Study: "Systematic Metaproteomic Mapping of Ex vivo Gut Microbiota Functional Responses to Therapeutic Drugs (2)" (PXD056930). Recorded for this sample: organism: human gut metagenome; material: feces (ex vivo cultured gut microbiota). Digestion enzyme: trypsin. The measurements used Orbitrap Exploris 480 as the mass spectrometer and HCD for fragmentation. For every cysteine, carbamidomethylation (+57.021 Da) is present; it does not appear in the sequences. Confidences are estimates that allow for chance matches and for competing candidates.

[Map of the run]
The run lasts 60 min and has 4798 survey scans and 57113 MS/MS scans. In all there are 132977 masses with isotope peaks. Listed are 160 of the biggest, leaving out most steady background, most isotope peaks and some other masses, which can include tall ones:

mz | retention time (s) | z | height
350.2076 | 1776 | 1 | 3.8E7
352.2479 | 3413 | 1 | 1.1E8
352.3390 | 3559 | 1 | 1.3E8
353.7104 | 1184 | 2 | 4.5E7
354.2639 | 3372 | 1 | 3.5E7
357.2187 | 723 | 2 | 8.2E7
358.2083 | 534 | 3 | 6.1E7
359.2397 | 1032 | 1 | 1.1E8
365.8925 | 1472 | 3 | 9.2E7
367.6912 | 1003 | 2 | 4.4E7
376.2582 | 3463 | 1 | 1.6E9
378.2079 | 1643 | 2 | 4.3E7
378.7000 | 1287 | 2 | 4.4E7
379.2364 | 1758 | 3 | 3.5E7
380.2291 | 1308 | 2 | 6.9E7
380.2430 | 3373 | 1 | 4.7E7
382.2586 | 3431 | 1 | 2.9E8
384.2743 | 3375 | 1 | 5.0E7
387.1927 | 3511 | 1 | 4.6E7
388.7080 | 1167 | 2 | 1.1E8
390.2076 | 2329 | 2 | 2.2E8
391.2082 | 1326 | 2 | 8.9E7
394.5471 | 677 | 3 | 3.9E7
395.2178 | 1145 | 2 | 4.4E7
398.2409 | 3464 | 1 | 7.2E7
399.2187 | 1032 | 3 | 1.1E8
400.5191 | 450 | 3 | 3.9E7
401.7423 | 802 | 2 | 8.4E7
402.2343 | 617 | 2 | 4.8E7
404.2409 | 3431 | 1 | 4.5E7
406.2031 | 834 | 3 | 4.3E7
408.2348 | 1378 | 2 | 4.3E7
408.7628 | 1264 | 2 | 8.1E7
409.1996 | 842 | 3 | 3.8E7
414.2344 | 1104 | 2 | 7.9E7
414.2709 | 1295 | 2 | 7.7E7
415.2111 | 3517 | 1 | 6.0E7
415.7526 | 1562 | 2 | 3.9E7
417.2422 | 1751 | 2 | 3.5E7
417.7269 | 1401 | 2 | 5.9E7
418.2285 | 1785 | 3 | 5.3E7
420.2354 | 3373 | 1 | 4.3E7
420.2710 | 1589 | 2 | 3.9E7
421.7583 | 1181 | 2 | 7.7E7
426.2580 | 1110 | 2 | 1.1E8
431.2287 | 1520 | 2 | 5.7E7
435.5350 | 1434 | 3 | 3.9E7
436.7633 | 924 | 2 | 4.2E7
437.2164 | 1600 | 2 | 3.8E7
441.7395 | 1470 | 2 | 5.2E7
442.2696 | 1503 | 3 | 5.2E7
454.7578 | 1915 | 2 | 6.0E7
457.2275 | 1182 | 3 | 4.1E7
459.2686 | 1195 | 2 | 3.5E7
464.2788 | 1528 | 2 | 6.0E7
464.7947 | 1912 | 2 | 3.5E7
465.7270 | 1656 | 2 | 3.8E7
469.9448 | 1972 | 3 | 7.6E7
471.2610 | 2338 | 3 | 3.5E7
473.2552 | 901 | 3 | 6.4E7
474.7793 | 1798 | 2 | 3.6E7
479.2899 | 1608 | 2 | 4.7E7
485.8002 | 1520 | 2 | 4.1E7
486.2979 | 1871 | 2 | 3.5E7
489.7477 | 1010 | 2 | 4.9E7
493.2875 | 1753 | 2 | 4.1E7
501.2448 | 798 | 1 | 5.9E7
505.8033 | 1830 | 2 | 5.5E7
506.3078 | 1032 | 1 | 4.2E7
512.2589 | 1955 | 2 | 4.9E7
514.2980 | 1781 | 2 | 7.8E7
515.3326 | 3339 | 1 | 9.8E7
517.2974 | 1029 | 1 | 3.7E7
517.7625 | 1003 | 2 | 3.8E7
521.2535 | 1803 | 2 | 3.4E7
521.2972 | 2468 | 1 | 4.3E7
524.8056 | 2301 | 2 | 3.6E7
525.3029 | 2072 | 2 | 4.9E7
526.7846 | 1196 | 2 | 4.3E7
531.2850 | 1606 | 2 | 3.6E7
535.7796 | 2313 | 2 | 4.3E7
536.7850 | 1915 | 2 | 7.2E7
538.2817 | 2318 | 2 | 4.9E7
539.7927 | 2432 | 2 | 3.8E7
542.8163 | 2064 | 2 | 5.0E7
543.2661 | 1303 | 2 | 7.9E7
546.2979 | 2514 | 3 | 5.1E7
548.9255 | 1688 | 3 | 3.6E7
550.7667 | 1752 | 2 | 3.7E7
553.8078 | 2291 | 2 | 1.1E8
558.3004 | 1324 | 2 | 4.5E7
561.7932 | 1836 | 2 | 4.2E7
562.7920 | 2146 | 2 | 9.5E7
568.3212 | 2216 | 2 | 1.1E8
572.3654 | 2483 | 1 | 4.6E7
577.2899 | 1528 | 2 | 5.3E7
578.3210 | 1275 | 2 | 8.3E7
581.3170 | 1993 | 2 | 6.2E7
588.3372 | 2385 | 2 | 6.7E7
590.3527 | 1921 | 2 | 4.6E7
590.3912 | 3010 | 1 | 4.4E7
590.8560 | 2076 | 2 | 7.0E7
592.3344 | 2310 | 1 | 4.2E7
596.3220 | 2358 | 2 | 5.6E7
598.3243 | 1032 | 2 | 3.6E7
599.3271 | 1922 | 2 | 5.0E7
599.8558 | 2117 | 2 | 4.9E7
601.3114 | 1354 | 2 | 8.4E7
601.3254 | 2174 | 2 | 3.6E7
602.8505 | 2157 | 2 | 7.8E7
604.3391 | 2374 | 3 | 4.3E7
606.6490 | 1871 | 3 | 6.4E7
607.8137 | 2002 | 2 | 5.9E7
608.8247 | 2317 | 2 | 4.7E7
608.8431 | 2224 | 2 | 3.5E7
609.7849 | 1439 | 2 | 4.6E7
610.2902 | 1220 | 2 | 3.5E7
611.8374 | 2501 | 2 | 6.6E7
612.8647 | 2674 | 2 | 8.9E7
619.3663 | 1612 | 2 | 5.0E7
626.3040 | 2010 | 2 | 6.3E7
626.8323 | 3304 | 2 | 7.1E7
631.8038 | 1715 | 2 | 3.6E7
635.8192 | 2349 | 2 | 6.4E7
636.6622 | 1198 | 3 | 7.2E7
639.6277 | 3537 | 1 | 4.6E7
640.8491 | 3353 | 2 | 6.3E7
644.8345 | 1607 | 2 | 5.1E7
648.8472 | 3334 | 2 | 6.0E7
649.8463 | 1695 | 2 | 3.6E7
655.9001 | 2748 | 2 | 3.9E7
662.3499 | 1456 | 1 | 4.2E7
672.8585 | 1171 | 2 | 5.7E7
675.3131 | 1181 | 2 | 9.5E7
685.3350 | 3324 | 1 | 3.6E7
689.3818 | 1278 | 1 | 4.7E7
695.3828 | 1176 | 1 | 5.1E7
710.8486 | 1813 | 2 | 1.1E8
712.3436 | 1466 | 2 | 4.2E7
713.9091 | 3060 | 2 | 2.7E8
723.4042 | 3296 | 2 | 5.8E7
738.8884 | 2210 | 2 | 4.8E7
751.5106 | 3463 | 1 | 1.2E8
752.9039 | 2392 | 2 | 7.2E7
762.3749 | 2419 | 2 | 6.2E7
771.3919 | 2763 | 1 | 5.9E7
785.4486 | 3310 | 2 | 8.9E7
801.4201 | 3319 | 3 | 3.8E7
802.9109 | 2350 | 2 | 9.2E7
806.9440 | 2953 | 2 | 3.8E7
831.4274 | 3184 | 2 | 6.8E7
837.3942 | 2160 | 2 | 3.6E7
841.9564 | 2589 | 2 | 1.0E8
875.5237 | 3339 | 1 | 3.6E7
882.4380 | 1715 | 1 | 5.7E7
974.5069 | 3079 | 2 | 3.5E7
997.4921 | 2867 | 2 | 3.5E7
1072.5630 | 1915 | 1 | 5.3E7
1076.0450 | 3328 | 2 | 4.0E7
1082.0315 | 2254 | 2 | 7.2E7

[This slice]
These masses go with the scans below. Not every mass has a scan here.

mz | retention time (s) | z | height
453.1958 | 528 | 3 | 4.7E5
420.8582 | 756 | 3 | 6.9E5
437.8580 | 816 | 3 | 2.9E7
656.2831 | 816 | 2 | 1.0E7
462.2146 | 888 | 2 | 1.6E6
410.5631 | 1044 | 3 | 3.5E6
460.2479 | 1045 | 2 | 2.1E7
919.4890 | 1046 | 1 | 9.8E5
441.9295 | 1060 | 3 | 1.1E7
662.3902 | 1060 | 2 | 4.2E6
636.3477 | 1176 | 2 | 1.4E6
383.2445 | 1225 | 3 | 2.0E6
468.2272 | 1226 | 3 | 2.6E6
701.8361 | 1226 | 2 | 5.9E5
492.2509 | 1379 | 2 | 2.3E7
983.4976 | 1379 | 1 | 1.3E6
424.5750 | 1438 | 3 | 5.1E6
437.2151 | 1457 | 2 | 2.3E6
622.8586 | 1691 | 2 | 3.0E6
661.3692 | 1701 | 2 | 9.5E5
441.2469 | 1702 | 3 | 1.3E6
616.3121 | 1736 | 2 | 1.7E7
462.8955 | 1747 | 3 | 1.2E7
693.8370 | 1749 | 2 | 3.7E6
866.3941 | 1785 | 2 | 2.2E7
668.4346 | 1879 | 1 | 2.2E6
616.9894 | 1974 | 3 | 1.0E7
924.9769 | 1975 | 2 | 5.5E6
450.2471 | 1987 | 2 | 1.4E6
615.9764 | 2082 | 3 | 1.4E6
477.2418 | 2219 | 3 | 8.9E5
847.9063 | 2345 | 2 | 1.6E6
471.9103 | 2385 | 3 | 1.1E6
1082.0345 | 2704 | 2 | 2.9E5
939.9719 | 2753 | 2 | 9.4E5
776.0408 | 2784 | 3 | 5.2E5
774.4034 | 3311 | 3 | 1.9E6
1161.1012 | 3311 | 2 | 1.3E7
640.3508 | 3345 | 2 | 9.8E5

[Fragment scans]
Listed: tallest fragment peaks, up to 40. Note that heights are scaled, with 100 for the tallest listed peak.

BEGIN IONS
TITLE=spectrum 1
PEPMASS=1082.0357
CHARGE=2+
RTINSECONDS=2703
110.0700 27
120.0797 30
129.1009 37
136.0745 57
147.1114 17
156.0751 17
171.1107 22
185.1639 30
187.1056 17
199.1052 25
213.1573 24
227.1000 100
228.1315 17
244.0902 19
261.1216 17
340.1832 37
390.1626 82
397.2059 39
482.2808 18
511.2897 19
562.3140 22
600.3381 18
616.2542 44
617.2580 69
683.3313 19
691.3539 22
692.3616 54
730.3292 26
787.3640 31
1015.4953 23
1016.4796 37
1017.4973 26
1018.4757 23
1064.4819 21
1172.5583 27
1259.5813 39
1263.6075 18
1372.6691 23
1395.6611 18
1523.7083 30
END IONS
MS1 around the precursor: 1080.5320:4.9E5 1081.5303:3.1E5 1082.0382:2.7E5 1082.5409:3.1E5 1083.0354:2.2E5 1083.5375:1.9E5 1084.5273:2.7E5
Ions assigned: 600.3381 (y6), 1263.6075 (y12), 1523.7083 (y14 +EM), 228.1315 (b2 +IN), 1016.4796 (y19-H2O++), 120.0797 (imm. F)
Peptide: INDPTVEMTFSVNDSPLAGR - 0.25 / SVGTEVERRQQSANAQVM[Oxidation]R selected as M+1 - 0.10 / something else - 0.65
Another sequence also explains some of the peaks.

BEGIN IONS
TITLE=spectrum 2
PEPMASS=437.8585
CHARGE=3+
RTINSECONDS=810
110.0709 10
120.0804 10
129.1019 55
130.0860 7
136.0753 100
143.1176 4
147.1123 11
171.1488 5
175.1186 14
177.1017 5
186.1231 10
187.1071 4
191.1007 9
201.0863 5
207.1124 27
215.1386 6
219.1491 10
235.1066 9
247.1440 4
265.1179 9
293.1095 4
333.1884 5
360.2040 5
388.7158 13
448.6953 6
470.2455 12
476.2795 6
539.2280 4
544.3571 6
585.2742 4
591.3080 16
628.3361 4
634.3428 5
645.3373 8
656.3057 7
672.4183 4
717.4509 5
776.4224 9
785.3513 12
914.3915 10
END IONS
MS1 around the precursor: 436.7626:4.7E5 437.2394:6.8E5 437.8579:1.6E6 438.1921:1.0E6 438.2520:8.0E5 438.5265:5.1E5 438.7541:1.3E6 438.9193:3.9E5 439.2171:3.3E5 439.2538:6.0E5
Ions assigned: 175.1186 (y1 +R), 333.1884 (y3 +AS), 470.2455 (y4 +H), 585.2742 (y5 +D), 656.3057 (y6 +A), 785.3513 (y7 +E), 914.3915 (y8 +E), 539.2280 (y9++ +Y), 235.1066 (b2 +YA), 448.6953 (y8-H2O++), 207.1124 (a2), 201.0863 (int(EA)), 110.0709 (imm. H), 136.0753 (imm. Y)
Peptide: YAYEEADHASR - 0.99

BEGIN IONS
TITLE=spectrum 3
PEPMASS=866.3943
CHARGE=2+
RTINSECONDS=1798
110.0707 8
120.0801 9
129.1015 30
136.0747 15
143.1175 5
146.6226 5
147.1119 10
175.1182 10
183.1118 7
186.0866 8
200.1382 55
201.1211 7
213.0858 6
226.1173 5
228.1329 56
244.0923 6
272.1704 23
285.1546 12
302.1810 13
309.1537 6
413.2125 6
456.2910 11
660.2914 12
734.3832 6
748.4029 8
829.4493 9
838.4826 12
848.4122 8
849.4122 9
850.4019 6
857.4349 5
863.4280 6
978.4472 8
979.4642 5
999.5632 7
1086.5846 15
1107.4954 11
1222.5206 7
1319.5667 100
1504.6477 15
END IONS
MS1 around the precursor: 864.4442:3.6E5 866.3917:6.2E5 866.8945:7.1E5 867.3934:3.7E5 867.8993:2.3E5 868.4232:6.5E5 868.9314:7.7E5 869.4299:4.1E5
Ions assigned: 175.1182 (y1 +R), 272.1704 (y2 +P), 456.2910 (y4 +AI), 734.3832 (y6 +YD), 849.4122 (y7 +D), 978.4472 (y8 +E), 1107.4954 (y9 +E), 1222.5206 (y10 +D), 1319.5667 (y11 +P), 660.2914 (y11++), 1504.6477 (y13 +GQ), 228.1329 (b2 +NL), 285.1546 (b3 +G), 413.2125 (b4 +Q), 200.1382 (a2), 186.0866 (int(GQ)), 213.0858 (int(PD)), 226.1173 (int(QP)), 136.0747 (imm. Y)
Peptide: NLGQPDEEDYDAIPR - 0.99

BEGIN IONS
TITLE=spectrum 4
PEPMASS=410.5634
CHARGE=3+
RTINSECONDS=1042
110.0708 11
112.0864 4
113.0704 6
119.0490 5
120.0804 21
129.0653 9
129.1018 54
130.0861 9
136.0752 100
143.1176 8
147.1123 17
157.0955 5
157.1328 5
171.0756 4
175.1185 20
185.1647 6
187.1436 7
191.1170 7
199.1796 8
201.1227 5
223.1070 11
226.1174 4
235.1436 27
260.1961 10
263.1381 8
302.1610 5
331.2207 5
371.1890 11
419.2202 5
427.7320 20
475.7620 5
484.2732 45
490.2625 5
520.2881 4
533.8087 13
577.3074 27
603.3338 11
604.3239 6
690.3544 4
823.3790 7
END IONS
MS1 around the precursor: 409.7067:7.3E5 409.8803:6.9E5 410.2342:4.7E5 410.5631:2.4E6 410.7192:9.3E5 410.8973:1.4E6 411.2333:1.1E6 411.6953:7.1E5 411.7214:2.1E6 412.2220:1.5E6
Ions assigned: 175.1185 (y1 +R), 331.2207 (y2 +R), 371.1890 (y6++), 427.7320 (y7++ +L), 484.2732 (y8++ +I), 533.8087 (y9++ +V), 263.1381 (b2 +YV), 419.2202 (y7-NH3++), 475.7620 (y8-NH3++), 235.1436 (a2), 110.0708 (imm. H), 112.0864 (imm. R-NH3), 136.0752 (imm. Y)
Peptide: YVILGHSERR - 0.45 / YVIIGHSERR - 0.45 / YVLIGHSERR - 0.10
These differ only by I and L, which have the same mass.

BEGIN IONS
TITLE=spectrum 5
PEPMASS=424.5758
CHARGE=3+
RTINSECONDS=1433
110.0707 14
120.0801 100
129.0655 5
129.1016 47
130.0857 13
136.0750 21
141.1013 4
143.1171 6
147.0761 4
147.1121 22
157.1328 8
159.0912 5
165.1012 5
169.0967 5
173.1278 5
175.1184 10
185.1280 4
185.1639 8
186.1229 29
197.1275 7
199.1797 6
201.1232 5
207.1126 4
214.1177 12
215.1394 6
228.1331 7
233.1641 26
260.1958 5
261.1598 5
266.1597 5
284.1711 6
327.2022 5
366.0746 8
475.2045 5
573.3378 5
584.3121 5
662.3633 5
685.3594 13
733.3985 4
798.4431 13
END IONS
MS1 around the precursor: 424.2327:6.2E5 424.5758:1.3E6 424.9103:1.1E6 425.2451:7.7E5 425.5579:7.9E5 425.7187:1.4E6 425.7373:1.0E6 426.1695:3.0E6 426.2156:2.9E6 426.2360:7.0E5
Ions assigned: 147.1121 (y1 +K), 261.1598 (y2 +N), 185.1280 (b2 +AL), 685.3594 (b7), 798.4431 (b8 +I), 129.1016 (y1-H2O), 130.0857 (y1-NH3), 157.1328 (a2)
Peptide: ALLQAGMINVNK - 0.80 / something else - 0.20

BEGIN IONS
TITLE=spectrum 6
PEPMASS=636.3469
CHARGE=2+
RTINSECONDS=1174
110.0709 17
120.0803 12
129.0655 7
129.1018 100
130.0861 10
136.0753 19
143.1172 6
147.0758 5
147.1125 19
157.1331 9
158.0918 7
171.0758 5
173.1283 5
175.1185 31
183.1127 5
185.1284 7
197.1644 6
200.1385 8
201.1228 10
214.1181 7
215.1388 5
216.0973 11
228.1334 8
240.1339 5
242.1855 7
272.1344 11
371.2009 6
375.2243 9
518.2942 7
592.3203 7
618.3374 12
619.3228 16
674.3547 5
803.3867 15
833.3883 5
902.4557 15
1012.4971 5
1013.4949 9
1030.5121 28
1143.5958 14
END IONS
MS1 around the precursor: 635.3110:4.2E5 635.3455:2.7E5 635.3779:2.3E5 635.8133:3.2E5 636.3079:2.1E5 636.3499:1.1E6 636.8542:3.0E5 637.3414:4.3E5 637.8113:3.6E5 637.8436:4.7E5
Ions assigned: 175.1185 (y1 +R), 803.3867 (y6), 902.4557 (y7 +V), 1030.5121 (y8 +Q), 1143.5958 (y9 +I), 242.1855 (b2 +KI), 158.0918 (y1-NH3), 1012.4971 (y8-H2O), 1013.4949 (y8-NH3)
Peptide: KIQVEEEQLR - 0.90

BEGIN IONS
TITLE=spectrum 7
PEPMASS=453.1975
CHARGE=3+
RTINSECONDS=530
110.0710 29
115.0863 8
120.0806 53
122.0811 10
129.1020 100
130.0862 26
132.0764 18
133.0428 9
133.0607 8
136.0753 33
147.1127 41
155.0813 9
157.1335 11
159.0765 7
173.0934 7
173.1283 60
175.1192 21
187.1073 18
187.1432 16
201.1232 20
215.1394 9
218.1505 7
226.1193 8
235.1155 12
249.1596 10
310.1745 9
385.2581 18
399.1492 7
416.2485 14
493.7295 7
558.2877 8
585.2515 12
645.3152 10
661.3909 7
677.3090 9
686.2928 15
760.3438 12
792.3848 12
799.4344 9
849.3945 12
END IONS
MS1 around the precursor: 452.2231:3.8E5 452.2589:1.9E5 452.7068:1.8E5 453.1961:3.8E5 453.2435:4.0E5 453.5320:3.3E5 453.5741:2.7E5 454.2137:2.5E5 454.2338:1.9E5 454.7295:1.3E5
Ions assigned: 147.1127 (y1 +K), 310.1745 (y2 +Y), 849.3945 (y6), 493.7295 (y7++ +H), 129.1020 (y1-H2O), 130.0862 (y1-NH3), 110.0710 (imm. H), 133.0428 (imm. C(cam)), 136.0753 (imm. Y)
Peptide: NCPHHCEIYK - 0.90

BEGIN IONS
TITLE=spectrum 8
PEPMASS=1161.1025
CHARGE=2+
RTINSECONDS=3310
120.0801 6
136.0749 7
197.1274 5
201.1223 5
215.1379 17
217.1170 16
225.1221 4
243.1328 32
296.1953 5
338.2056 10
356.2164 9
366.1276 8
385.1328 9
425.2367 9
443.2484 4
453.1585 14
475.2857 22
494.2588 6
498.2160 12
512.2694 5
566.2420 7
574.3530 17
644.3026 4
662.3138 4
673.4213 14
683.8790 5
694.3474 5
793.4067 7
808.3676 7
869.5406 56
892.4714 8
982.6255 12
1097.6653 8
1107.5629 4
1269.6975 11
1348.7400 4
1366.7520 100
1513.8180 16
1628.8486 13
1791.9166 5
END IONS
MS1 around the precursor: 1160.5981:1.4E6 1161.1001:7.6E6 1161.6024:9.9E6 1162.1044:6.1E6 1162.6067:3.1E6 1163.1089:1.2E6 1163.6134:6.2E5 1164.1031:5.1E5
Ions assigned: 475.2857 (y5), 574.3530 (y6 +V), 673.4213 (y7 +V), 869.5406 (y9 +PV), 982.6255 (y10 +I), 1269.6975 (y13 +GDD), 1366.7520 (y14 +P), 683.8790 (y14++), 1513.8180 (y15 +F), 1628.8486 (y16 +D), 1791.9166 (y17 +Y), 243.1328 (b2 +EL), 356.2164 (b3 +L), 443.2484 (b4 +S), 808.3676 (b7 +SYD), 1348.7400 (y14-H2O), 225.1221 (b2-H2O), 338.2056 (b3-H2O), 425.2367 (b4-H2O), 512.2694 (b5-H2O), 215.1379 (a2), 197.1274 (int(PV)), 201.1223 (int(LS)), 296.1953 (int(PVV)), 366.1276 (int(SYD)), 385.1328 (int(PGDD)), 453.1585 (int(SSYD)), 498.2160 (int(PGDDI)), 120.0801 (imm. F), 136.0749 (imm. Y)
Peptide: ELLSSYDFPGDDIPVVVGSALK - 0.99

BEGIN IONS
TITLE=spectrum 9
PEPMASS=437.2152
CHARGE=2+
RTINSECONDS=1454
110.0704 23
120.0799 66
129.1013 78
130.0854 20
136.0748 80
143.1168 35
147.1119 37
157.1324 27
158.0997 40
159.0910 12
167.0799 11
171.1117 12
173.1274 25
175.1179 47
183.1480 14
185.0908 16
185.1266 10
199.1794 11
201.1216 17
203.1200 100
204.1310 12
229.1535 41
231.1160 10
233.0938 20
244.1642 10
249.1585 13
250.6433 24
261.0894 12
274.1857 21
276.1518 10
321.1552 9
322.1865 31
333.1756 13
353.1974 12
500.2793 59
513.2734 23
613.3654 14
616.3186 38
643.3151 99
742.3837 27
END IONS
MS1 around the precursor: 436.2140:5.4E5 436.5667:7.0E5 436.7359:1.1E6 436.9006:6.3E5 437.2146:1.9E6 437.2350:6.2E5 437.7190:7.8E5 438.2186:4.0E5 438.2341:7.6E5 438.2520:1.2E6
Ions assigned: 175.1179 (y1 +R), 643.3151 (y5), 742.3837 (y6 +V), 231.1160 (b2 +MV), 321.1552 (y2-NH3), 203.1200 (a2), 120.0799 (imm. F), 136.0748 (imm. Y)
Peptide: MVGTFYR - 0.35 / something else - 0.65

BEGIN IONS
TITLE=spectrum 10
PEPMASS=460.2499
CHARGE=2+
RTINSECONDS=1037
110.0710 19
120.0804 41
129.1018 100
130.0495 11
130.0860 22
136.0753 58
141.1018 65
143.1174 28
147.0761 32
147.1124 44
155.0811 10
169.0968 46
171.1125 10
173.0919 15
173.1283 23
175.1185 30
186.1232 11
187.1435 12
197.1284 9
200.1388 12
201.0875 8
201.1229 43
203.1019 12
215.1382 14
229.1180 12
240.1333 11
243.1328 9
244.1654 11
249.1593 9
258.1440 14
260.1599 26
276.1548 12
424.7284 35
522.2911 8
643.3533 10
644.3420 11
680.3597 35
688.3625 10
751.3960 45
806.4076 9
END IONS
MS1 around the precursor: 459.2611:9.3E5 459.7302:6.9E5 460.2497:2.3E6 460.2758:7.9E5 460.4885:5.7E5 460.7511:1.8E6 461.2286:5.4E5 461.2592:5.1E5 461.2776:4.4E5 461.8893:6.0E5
Ions assigned: 147.1124 (y1 +K), 276.1548 (y2 +E), 522.2911 (y4 +FV), 680.3597 (y6 +SA), 751.3960 (y7 +A), 424.7284 (y8++ +P), 169.0968 (b2 +AP), 240.1333 (b3 +A), 644.3420 (b7), 129.1018 (y1-H2O), 130.0860 (y1-NH3), 258.1440 (y2-H2O), 141.1018 (a2), 201.1229 (int(VE-CO)), 229.1180 (int(VE)), 120.0804 (imm. F)
Peptide: APASAFVEK - 0.99

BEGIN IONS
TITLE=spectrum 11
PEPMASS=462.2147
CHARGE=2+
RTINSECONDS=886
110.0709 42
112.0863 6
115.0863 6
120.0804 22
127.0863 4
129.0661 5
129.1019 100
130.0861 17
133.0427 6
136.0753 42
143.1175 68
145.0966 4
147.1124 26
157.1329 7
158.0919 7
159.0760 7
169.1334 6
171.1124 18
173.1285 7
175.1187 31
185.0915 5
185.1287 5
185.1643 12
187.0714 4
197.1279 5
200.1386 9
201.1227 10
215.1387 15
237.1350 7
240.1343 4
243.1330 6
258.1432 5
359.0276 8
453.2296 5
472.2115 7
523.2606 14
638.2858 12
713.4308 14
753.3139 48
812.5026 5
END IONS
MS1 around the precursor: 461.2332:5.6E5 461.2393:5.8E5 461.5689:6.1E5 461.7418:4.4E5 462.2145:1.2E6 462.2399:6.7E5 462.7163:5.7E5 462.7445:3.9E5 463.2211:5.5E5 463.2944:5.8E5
Ions assigned: 175.1187 (y1 +R), 523.2606 (y4 +NFS), 638.2858 (y5 +D), 753.3139 (y6 +D), 171.1124 (b2 +AV), 158.0919 (y1-NH3), 143.1175 (a2), 258.1432 (a3), 112.0863 (imm. R-NH3), 120.0804 (imm. F)
Peptide: AVDDNFSR - 0.98

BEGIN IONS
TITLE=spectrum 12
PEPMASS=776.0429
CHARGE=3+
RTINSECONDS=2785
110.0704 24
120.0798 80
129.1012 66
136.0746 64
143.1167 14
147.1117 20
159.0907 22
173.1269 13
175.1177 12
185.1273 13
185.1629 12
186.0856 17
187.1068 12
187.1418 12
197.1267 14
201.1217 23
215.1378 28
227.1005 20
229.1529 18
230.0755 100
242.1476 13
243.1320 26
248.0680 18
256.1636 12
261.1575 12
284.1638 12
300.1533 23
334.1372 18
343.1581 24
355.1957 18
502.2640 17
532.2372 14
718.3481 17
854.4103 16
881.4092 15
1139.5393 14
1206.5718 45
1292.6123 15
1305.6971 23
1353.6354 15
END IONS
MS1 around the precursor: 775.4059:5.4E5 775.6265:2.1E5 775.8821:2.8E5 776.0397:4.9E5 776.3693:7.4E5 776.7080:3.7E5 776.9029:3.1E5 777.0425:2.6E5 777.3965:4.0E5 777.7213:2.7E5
Ions assigned: 147.1117 (y1 +K), 718.3481 (y6), 881.4092 (y7 +Y), 1206.5718 (y10 +PDL), 1353.6354 (y11 +F), 854.4103 (y14++ +PEK), 230.0755 (b2 +DN), 343.1581 (b3 +I), 129.1012 (y1-H2O), 227.1005 (int(EP)), 261.1575 (int(IF)), 355.1957 (int(PEK)), 502.2640 (int(PEKF)), 110.0704 (imm. H), 120.0798 (imm. F), 136.0746 (imm. Y)
Peptide: DNIFEPEKFPDLYGDVYHK - 0.90

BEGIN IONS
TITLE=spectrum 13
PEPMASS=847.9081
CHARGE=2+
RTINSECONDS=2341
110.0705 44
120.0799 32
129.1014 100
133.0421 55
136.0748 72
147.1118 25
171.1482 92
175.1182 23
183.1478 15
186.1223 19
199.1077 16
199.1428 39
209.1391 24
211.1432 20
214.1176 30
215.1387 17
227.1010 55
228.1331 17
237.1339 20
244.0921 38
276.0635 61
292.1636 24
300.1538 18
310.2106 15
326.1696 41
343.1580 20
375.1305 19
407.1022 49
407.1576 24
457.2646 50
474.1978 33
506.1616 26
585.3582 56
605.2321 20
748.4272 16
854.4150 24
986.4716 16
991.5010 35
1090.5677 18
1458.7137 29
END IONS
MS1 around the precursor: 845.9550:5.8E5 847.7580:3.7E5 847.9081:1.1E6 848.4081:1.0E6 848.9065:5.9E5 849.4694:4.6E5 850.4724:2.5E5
Ions assigned: 457.2646 (y4), 585.3582 (y5 +K), 748.4272 (y6 +Y), 991.5010 (y8 +NE), 1090.5677 (y9 +V), 199.1428 (b2 +VV), 474.1978 (b4 +CD), 605.2321 (b5 +M), 171.1482 (a2), 326.1696 (int(PEV)), 343.1580 (int(VNE)), 375.1305 (int(VCD)), 407.1022 (int(CDM)), 133.0421 (imm. C(cam)), 136.0748 (imm. Y)
Peptide: VVCDMVNEYKPEVL - 0.99

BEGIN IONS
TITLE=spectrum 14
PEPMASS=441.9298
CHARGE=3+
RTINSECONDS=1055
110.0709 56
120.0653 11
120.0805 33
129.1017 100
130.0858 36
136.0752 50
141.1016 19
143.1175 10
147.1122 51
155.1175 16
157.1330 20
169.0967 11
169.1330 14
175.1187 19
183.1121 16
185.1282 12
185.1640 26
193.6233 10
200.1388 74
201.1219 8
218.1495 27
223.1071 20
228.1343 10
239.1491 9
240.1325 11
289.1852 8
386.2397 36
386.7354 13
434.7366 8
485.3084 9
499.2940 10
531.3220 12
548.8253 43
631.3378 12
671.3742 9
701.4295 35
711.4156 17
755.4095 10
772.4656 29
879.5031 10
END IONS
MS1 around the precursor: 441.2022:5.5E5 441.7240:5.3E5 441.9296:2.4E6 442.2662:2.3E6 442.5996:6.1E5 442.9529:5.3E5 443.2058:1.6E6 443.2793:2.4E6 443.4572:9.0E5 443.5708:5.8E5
Ions assigned: 147.1122 (y1 +K), 218.1495 (y2 +A), 289.1852 (y3 +A), 386.2397 (y4 +P), 193.6233 (y4++), 631.3378 (y7 +SSA), 499.2940 (y10++ +RPI), 548.8253 (y11++ +V), 228.1343 (b2 +NI), 129.1017 (y1-H2O), 130.0858 (y1-NH3), 201.1219 (y2-NH3), 200.1388 (a2), 240.1325 (int(APA))
Peptide: NIVRPISSAPAAK - 0.99

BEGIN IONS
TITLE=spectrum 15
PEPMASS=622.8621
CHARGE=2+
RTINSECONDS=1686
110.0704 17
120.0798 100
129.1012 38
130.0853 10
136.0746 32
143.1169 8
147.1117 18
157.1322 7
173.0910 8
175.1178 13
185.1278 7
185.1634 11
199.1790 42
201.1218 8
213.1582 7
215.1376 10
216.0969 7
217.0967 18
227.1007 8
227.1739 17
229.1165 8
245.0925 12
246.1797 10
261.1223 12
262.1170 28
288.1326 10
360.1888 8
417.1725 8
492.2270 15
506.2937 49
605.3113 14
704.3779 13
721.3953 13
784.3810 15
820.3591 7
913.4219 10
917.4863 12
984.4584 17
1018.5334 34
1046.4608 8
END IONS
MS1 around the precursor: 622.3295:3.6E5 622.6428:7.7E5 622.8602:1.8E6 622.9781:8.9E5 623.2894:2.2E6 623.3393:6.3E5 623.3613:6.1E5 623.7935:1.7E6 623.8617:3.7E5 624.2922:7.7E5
Ions assigned: 147.1117 (y1 +K), 492.2270 (y4 +SEE), 605.3113 (y5 +I), 704.3779 (y6 +V), 917.4863 (y9 +GGV), 1018.5334 (y10 +T), 227.1739 (b2 +IL), 129.1012 (y1-H2O), 130.0853 (y1-NH3), 199.1790 (a2), 216.0969 (int(TGG))
Peptide: ILTGGVVISEEK - 0.99

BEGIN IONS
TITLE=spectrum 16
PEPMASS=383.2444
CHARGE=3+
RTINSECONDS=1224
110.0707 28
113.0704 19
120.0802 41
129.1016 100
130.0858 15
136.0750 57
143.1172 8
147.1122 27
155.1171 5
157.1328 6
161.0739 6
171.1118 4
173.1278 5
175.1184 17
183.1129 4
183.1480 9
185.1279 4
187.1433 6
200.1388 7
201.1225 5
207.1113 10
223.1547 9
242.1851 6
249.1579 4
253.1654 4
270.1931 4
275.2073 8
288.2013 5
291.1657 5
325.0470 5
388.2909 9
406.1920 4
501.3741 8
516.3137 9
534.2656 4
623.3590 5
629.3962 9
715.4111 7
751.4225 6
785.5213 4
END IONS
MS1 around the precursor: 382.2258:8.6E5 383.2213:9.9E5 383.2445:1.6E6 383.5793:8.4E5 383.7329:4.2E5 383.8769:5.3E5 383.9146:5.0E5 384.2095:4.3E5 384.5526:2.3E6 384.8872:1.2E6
Ions assigned: 147.1122 (y1 +K), 275.2073 (y2 +K), 388.2909 (y3 +L), 501.3741 (y4 +L), 785.5213 (y7 +GNI), 200.1388 (b2 +AK), 534.2656 (b5 +YGN), 129.1016 (y1-H2O), 130.0858 (y1-NH3), 183.1129 (b2-NH3), 136.0750 (imm. Y)
Peptide: AKYGNILLKK - 0.98

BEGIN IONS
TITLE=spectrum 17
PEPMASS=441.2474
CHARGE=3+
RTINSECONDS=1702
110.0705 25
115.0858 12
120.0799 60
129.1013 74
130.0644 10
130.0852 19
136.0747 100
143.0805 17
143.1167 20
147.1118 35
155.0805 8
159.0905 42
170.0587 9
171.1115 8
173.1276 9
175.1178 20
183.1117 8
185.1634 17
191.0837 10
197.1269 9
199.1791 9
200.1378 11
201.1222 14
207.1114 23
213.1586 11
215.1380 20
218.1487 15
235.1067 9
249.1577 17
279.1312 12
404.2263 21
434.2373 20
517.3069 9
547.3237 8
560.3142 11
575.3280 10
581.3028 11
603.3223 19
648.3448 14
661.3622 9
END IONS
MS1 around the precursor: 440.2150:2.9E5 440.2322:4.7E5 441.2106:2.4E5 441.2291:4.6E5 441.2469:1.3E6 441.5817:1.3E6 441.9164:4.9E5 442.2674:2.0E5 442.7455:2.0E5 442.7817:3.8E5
Ions assigned: 147.1118 (y1 +K), 218.1487 (y2 +A), 404.2263 (y3 +W), 560.3142 (y5 +GV), 200.1378 (b2 +KA), 434.2373 (b4 +AY), 547.3237 (b5 +L), 661.3622 (b6 +N), 129.1013 (y1-H2O), 130.0852 (y1-NH3), 201.1222 (y2-NH3), 183.1117 (b2-NH3), 136.0747 (imm. Y), 159.0905 (imm. W)
Peptide: KAAYLNTGVWAK - 0.99

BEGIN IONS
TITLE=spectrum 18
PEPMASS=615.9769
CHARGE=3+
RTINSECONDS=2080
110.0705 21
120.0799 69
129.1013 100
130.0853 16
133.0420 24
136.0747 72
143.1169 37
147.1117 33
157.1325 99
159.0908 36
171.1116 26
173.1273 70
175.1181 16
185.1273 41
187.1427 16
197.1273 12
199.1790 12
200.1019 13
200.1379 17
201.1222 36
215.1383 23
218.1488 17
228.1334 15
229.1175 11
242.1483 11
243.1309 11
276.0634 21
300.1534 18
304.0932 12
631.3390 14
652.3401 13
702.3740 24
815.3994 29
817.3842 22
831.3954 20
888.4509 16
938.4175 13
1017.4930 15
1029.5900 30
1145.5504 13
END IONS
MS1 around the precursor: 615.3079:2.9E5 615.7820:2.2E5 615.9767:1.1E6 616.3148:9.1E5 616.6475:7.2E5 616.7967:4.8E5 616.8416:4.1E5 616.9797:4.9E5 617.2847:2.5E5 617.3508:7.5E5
Ions assigned: 147.1117 (y1 +K), 218.1488 (y2 +A), 631.3390 (y6), 702.3740 (y7 +A), 888.4509 (y8 +W), 1017.4930 (y9 +E), 1145.5504 (y10 +Q), 831.3954 (y14++), 185.1273 (b2 +AL), 129.1013 (y1-H2O), 130.0853 (y1-NH3), 200.1379 (y2-H2O), 201.1222 (y2-NH3), 157.1325 (a2), 242.1483 (int(GLA)), 133.0420 (imm. C(cam)), 159.0908 (imm. W)
Peptide: ALCDIKQEWAENGLAK - 0.99

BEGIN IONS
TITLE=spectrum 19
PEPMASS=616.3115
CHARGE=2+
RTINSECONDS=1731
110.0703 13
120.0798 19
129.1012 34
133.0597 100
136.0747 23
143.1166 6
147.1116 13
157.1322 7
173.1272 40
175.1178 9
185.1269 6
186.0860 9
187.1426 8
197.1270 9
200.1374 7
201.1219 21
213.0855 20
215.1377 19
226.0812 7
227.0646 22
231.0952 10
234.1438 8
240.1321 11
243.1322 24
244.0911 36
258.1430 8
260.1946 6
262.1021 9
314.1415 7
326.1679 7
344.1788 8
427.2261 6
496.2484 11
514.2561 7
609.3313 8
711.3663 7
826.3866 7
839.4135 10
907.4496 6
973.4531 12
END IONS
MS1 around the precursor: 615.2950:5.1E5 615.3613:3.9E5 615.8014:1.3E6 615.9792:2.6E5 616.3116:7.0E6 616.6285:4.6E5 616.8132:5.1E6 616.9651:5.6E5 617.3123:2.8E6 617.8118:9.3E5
Ions assigned: 133.0597 (y1 +N), 262.1021 (y2 +E), 201.1219 (b2 +TV), 258.1430 (b3 +G), 514.2561 (b6 +AGQ), 244.0911 (y2-H2O), 240.1321 (b3-H2O), 496.2484 (b6-H2O), 609.3313 (b7-H2O), 711.3663 (b8-NH3), 839.4135 (b9-H2O), 173.1272 (a2), 186.0860 (int(GQ)), 187.1426 (int(IT-CO)), 197.1270 (int(IT-H2O)), 213.0855 (int(TE-H2O)), 215.1377 (int(IT)), 231.0952 (int(TE)), 243.1322 (int(EL)), 314.1415 (int(GAGQ)), 326.1679 (int(ITE-H2O)), 344.1788 (int(ITE))
Peptide: TVGAGQITELEN - 0.90

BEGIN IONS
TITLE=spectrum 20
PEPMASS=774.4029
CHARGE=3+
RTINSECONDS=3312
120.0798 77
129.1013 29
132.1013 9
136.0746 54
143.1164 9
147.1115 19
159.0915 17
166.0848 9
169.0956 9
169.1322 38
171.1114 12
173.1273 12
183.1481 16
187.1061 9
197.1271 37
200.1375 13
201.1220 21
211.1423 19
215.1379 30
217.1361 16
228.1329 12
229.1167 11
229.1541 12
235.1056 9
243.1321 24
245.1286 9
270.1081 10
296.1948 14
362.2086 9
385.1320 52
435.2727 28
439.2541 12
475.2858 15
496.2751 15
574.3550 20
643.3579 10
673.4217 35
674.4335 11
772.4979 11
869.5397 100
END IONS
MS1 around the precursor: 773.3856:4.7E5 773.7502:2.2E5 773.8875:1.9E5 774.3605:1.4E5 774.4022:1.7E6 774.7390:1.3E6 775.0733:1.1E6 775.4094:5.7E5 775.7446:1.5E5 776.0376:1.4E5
The same neutral mass as scan 8, at another charge and at about the same time. Recurring here: that scan's b2, y5, y6, y7 and y9.
Ions assigned: 147.1115 (y1 +K), 475.2858 (y5), 574.3550 (y6 +V), 673.4217 (y7 +V), 772.4979 (y8 +V), 869.5397 (y9 +P), 435.2727 (y9++), 243.1321 (b2 +EL), 129.1013 (y1-H2O), 201.1220 (y4-NH3++), 215.1379 (a2), 169.1322 (int(PV-CO)), 183.1481 (int(IP-CO)), 197.1271 (int(PV)), 211.1423 (int(IP)), 229.1167 (int(DI)), 245.1286 (int(FP)), 270.1081 (int(PGD)), 296.1948 (int(PVV)), 385.1320 (int(PGDD)), 120.0798 (imm. F), 136.0746 (imm. Y)
Peptide: ELLSSYDFPGDDIPVVVGSALK - 0.90

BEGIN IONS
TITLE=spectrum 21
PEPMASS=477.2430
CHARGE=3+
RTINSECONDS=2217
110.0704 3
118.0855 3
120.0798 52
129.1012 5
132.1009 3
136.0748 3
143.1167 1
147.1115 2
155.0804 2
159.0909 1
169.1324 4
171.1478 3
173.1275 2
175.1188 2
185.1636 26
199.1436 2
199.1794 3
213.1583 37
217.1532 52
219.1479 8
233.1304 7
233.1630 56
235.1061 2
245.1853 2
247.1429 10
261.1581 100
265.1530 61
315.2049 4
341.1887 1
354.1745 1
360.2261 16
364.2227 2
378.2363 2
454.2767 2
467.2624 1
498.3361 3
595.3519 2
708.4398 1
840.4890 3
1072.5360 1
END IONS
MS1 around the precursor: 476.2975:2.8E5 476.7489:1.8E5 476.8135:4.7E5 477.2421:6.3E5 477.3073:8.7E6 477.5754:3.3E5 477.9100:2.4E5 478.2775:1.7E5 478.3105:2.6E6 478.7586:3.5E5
Ions assigned: 147.1115 (y1 +K), 341.1887 (y3 +GH), 454.2767 (y4 +L), 1072.5360 (y10), 129.1012 (y1-H2O), 233.1304 (a2), 110.0704 (imm. H), 120.0798 (imm. F)
Peptide: M[Oxidation]IPGFEDGILGHK - 0.30 / MIP[Oxidation]GFEDGILGHK - 0.15 / something else - 0.55
The site of the modification is ambiguous.

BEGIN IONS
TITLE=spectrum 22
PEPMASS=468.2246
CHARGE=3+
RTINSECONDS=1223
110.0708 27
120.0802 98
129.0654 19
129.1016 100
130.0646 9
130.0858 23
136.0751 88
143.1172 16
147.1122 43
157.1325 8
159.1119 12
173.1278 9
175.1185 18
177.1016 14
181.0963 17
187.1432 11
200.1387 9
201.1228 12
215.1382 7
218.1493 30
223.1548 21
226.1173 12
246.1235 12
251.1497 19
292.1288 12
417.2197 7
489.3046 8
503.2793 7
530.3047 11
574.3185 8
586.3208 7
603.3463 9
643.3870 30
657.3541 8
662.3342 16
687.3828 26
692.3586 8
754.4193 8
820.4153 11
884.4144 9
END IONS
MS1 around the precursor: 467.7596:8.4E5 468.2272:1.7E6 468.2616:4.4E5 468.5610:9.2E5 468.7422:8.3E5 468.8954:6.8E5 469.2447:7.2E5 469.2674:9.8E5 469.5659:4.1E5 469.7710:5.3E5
Ions assigned: 147.1122 (y1 +K), 218.1493 (y2 +A), 503.2793 (y5 +GVE), 574.3185 (y6 +A), 884.4144 (y8 +YM[Oxidation]), 129.0654 (b2 +AG), 129.1016 (y1-H2O), 130.0858 (y1-NH3), 200.1387 (y2-H2O), 201.1228 (y2-NH3), 657.3541 (y7-CH4SO), 820.4153 (y8-CH4SO), 120.0802 (imm. F), 136.0751 (imm. Y)
Peptide: AGFDKYM[Oxidation]AGVEAK - 0.99

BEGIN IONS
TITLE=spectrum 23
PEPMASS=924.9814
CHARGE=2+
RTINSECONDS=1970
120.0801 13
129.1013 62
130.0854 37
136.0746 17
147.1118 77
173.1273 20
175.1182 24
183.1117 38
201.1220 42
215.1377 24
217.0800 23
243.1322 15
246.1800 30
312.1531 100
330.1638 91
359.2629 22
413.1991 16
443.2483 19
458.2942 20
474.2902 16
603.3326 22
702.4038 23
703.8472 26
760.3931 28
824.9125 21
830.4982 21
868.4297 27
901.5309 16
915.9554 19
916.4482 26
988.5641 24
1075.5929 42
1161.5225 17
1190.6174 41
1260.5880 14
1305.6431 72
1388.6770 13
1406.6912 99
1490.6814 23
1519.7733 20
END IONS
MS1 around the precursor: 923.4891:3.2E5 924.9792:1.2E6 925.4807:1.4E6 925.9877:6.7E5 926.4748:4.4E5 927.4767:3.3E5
Ions assigned: 147.1118 (y1 +K), 246.1800 (y2 +V), 359.2629 (y3 +L), 474.2902 (y4 +D), 603.3326 (y5 +E), 702.4038 (y6 +V), 830.4982 (y7 +K), 901.5309 (y8 +A), 988.5641 (y9 +S), 1075.5929 (y10 +S), 1190.6174 (y11 +D), 1305.6431 (y12 +D), 1406.6912 (y13 +T), 703.8472 (y13++), 1519.7733 (y14 +L), 760.3931 (y14++), 824.9125 (y15++ +E), 868.4297 (y16++ +S), 201.1220 (b2 +LS), 330.1638 (b3 +E), 443.2483 (b4 +L), 1490.6814 (b14), 129.1013 (y1-H2O), 130.0854 (y1-NH3), 1388.6770 (y13-H2O), 183.1117 (b2-H2O), 312.1531 (b3-H2O), 173.1273 (a2), 916.4482 (parent-NH3++), 215.1377 (int(LT)), 217.0800 (int(SE)), 243.1322 (int(EL))
Peptide: LSELTDDSSAKVEDLVK - 0.99

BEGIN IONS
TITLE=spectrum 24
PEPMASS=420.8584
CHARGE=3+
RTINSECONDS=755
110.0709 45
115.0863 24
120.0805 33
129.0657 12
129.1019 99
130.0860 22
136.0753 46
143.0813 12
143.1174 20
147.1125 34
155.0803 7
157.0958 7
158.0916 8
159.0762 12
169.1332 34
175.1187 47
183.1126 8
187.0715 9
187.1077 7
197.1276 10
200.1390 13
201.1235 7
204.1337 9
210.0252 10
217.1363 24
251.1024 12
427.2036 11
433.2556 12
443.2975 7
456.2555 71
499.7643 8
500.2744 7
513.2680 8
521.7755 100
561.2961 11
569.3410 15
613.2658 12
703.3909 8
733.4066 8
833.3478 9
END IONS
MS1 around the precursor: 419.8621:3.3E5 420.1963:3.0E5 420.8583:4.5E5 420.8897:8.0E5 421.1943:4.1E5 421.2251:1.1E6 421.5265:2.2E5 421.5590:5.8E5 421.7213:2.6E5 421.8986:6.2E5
Ions assigned: 175.1187 (y1 +R), 427.2036 (y3 +HD), 613.2658 (y5 +AD), 833.3478 (y7 +GY), 143.0813 (b2 +AA), 158.0916 (y1-NH3), 115.0863 (a2), 110.0709 (imm. H), 136.0753 (imm. Y)
Peptide: AAVDAGYADHDR - 0.90

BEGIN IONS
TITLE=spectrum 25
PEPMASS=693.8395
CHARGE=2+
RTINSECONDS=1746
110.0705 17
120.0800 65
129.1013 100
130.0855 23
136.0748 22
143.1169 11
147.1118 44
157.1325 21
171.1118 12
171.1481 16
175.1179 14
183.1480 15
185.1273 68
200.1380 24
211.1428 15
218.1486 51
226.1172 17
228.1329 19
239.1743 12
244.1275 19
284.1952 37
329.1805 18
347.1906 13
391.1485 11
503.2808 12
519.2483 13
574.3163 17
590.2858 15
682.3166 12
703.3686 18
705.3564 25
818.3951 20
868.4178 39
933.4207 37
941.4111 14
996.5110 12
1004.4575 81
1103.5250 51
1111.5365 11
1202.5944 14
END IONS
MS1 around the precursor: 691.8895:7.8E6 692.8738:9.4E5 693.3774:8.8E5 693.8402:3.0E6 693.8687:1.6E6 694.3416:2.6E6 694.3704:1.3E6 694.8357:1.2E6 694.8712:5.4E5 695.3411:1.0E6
Compared with scan 22, this peptide measures about 15.99 Da lighter. Recurring here: scan 22's y1, y2, y5 and y6. Moved by the same mass: that scan's y8 to 868.4178.
Ions assigned: 147.1118 (y1 +K), 218.1486 (y2 +A), 347.1906 (y3 +E), 503.2808 (y5 +GV), 574.3163 (y6 +A), 705.3564 (y7 +M), 868.4178 (y8 +Y), 996.5110 (y9 +K), 1111.5365 (y10 +D), 519.2483 (b5), 682.3166 (b6 +Y), 941.4111 (b9 +MAG), 129.1013 (y1-H2O), 130.0855 (y1-NH3), 200.1380 (y2-H2O), 329.1805 (y3-H2O), 228.1329 (int(AGV)), 120.0800 (imm. F), 136.0748 (imm. Y)
Peptide: AGFDKYMAGVEAK - 0.99

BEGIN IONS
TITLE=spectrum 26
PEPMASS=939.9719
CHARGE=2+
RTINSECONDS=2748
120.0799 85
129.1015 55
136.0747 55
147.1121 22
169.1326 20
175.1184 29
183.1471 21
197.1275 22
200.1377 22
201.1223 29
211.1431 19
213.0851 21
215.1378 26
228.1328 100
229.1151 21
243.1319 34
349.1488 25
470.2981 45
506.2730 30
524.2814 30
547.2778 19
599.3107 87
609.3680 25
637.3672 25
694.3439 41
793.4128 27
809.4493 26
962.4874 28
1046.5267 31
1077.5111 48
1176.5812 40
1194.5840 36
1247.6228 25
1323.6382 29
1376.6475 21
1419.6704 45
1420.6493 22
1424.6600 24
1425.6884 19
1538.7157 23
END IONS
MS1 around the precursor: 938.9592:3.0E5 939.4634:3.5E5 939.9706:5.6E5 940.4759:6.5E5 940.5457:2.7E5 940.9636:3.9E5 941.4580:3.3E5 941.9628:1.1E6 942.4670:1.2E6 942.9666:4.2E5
Ions assigned: 175.1184 (y1 +R), 547.2778 (y5), 694.3439 (y6 +F), 793.4128 (y7 +V), 1194.5840 (y10 +CQL), 1323.6382 (y11 +E), 1424.6600 (y12 +T), 1538.7157 (y13 +N), 228.1328 (b2 +IN), 1176.5812 (y10-H2O), 200.1377 (a2), 120.0799 (imm. F)
Peptide: ININTECQLVFAEATR - 0.99

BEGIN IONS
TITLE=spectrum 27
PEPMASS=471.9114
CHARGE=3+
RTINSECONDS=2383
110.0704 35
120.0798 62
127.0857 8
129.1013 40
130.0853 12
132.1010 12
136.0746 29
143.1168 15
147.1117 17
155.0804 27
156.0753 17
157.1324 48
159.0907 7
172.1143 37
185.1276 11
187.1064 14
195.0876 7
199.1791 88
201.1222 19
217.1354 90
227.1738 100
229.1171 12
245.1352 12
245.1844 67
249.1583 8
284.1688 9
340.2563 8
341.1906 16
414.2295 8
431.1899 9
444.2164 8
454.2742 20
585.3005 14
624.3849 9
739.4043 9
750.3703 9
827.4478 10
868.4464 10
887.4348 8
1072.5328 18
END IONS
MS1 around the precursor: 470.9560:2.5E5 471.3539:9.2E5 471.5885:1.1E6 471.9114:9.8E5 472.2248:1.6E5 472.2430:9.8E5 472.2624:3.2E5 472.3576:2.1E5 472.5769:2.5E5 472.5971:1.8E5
Ions assigned: 147.1117 (y1 +K), 284.1688 (y2 +H), 341.1906 (y3 +G), 454.2742 (y4 +L), 739.4043 (y7 +DGI), 868.4464 (y8 +E), 1072.5328 (y10 +GF), 585.3005 (y11++ +P), 129.1013 (y1-H2O), 130.0853 (y1-NH3), 217.1354 (a2), 431.1899 (int(PGFE)), 110.0704 (imm. H), 120.0798 (imm. F)
Peptide: MIPGFEDGILGHK - 0.99

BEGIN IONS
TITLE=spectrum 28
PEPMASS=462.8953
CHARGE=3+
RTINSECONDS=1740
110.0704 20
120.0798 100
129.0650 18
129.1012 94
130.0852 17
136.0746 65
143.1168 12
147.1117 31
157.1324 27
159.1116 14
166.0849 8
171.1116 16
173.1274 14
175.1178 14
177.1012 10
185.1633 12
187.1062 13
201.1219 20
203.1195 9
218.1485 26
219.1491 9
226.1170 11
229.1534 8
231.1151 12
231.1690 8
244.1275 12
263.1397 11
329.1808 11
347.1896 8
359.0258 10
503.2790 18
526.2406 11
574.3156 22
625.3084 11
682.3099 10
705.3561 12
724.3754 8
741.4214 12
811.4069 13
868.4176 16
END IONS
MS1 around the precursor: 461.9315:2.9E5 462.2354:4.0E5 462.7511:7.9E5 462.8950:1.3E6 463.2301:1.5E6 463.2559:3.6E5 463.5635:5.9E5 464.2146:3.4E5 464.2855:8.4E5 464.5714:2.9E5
Same neutral mass as scan 25, in a different charge state and at about the same time. The peaks in common include scan 25's b6, y1, y2, y3, y5, y6, y7 and y8.
Ions assigned: 147.1117 (y1 +K), 218.1485 (y2 +A), 347.1896 (y3 +E), 503.2790 (y5 +GV), 574.3156 (y6 +A), 705.3561 (y7 +M), 868.4176 (y8 +Y), 129.0650 (b2 +AG), 682.3099 (b6), 129.1012 (y1-H2O), 130.0852 (y1-NH3), 201.1219 (y2-NH3), 329.1808 (y3-H2O), 244.1275 (int(DK)), 120.0798 (imm. F), 136.0746 (imm. Y)
Peptide: AGFDKYMAGVEAK - 0.99

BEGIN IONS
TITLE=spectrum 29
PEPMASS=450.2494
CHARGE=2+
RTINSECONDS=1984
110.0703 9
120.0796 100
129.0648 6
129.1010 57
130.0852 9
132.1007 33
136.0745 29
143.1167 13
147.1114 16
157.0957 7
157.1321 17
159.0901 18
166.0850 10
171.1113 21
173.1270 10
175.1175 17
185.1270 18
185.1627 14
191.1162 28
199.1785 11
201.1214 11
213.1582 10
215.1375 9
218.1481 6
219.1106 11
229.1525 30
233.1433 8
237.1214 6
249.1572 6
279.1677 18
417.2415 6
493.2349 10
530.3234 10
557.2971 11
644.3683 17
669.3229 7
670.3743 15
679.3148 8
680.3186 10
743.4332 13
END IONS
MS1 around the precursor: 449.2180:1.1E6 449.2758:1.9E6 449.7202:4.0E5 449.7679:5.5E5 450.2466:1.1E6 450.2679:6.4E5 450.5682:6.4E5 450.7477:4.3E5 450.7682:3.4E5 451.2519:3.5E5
Ions assigned: 132.1007 (y1 +L), 669.3229 (b5), 213.1582 (y2-H2O), 120.0796 (imm. F), 136.0745 (imm. Y)
Peptide: KFYTEVL - 0.40 / something else - 0.60

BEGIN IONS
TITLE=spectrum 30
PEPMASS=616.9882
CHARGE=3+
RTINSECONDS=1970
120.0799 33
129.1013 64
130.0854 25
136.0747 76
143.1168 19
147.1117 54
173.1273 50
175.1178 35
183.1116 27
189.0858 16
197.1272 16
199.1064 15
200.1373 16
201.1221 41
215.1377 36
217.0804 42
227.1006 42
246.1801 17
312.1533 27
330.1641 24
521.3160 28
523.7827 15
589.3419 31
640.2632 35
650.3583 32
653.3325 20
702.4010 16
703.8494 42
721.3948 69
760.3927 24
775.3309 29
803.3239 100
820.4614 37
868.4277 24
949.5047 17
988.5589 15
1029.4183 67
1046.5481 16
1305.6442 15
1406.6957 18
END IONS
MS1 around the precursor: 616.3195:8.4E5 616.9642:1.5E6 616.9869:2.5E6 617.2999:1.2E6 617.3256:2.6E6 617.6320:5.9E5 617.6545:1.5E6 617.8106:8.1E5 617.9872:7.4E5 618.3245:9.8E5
Same neutral mass as scan 23, in a different charge state and at about the same time. The peaks in common include scan 23's y2, y6, y9, y12, y13, y13++, y14++ and y16++.
Ions assigned: 147.1117 (y1 +K), 246.1801 (y2 +V), 702.4010 (y6), 988.5589 (y9 +SAK), 1305.6442 (y12 +DDS), 653.3325 (y12++), 1406.6957 (y13 +T), 703.8494 (y13++), 760.3927 (y14++ +L), 868.4277 (y16++ +SE), 201.1221 (b2 +LS), 330.1641 (b3 +E), 129.1013 (y1-H2O), 130.0854 (y1-NH3), 183.1116 (b2-H2O), 312.1533 (b3-H2O), 173.1273 (a2)
Peptide: LSELTDDSSAKVEDLVK - 0.99

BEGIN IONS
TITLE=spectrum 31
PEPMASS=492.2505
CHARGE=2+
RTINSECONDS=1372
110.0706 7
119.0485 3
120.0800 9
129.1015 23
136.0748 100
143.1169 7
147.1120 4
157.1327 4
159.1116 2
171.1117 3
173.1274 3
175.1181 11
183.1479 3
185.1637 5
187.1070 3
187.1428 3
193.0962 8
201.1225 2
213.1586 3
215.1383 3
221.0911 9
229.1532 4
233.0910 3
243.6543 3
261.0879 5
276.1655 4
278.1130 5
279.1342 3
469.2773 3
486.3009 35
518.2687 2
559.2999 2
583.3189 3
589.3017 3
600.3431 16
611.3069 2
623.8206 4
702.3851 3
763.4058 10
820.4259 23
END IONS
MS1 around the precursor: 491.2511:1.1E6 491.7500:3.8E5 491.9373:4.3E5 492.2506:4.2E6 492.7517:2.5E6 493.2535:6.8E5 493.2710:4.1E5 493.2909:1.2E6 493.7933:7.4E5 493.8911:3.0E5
Ions assigned: 175.1181 (y1 +R), 276.1655 (y2 +T), 486.3009 (y4 +PI), 243.6543 (y4++), 600.3431 (y5 +N), 763.4058 (y6 +Y), 820.4259 (y7 +G), 221.0911 (b2 +YG), 469.2773 (y4-NH3), 583.3189 (y5-NH3), 193.0962 (a2), 187.1428 (int(IT-CO)), 215.1383 (int(IT)), 278.1130 (int(YN)), 136.0748 (imm. Y)
Peptide: YGYNPITR - 0.99

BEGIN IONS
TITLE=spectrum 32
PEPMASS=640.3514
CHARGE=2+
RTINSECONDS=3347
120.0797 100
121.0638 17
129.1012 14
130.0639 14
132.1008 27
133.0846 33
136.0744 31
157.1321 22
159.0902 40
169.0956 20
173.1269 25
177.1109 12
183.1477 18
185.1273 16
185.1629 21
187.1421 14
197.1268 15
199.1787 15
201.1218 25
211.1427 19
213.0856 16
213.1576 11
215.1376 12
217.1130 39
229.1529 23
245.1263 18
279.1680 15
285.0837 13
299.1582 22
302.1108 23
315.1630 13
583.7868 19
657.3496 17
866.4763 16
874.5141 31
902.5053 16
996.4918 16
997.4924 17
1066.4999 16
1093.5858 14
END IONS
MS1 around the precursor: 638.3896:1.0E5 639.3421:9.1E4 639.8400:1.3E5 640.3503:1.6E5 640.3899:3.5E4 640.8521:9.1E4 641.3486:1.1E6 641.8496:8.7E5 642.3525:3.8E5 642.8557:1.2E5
Ions assigned: -
Peptide: no peptide assigned

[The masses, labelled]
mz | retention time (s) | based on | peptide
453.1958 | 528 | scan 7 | NCPHHCEIYK
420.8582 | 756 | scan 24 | AAVDAGYADHDR
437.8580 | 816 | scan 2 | YAYEEADHASR
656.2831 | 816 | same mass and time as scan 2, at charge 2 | YAYEEADHASR
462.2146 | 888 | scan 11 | AVDDNFSR
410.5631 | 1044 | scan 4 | YVILGHSERR (I or L uncertain)
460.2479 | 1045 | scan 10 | APASAFVEK
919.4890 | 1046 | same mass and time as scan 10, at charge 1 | APASAFVEK
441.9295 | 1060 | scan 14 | NIVRPISSAPAAK
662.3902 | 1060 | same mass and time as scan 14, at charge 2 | NIVRPISSAPAAK
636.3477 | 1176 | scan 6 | KIQVEEEQLR
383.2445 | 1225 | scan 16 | AKYGNILLKK
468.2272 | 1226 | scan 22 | AGFDKYM[Oxidation]AGVEAK
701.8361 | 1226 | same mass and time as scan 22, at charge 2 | AGFDKYM[Oxidation]AGVEAK
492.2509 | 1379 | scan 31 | YGYNPITR
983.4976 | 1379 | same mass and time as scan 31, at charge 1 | YGYNPITR
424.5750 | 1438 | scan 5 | ALLQAGMINVNK (uncertain)
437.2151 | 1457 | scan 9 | MVGTFYR (only a guess)
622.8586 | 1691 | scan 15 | ILTGGVVISEEK
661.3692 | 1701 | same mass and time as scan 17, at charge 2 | KAAYLNTGVWAK
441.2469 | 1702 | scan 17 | KAAYLNTGVWAK
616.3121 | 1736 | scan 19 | TVGAGQITELEN
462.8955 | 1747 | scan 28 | AGFDKYMAGVEAK
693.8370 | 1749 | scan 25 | AGFDKYMAGVEAK
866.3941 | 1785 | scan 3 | NLGQPDEEDYDAIPR
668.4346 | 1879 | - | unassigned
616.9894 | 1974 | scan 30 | LSELTDDSSAKVEDLVK
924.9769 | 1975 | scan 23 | LSELTDDSSAKVEDLVK
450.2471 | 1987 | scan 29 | KFYTEVL (only a guess)
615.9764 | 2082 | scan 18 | ALCDIKQEWAENGLAK
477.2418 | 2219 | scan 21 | M[Oxidation]IPGFEDGILGHK (only a guess)
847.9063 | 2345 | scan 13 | VVCDMVNEYKPEVL
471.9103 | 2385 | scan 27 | MIPGFEDGILGHK
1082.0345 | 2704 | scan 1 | INDPTVEMTFSVNDSPLAGR (only a guess)
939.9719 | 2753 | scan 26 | ININTECQLVFAEATR
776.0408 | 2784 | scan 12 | DNIFEPEKFPDLYGDVYHK
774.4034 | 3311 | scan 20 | ELLSSYDFPGDDIPVVVGSALK
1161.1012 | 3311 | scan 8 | ELLSSYDFPGDDIPVVVGSALK
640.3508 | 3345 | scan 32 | unassigned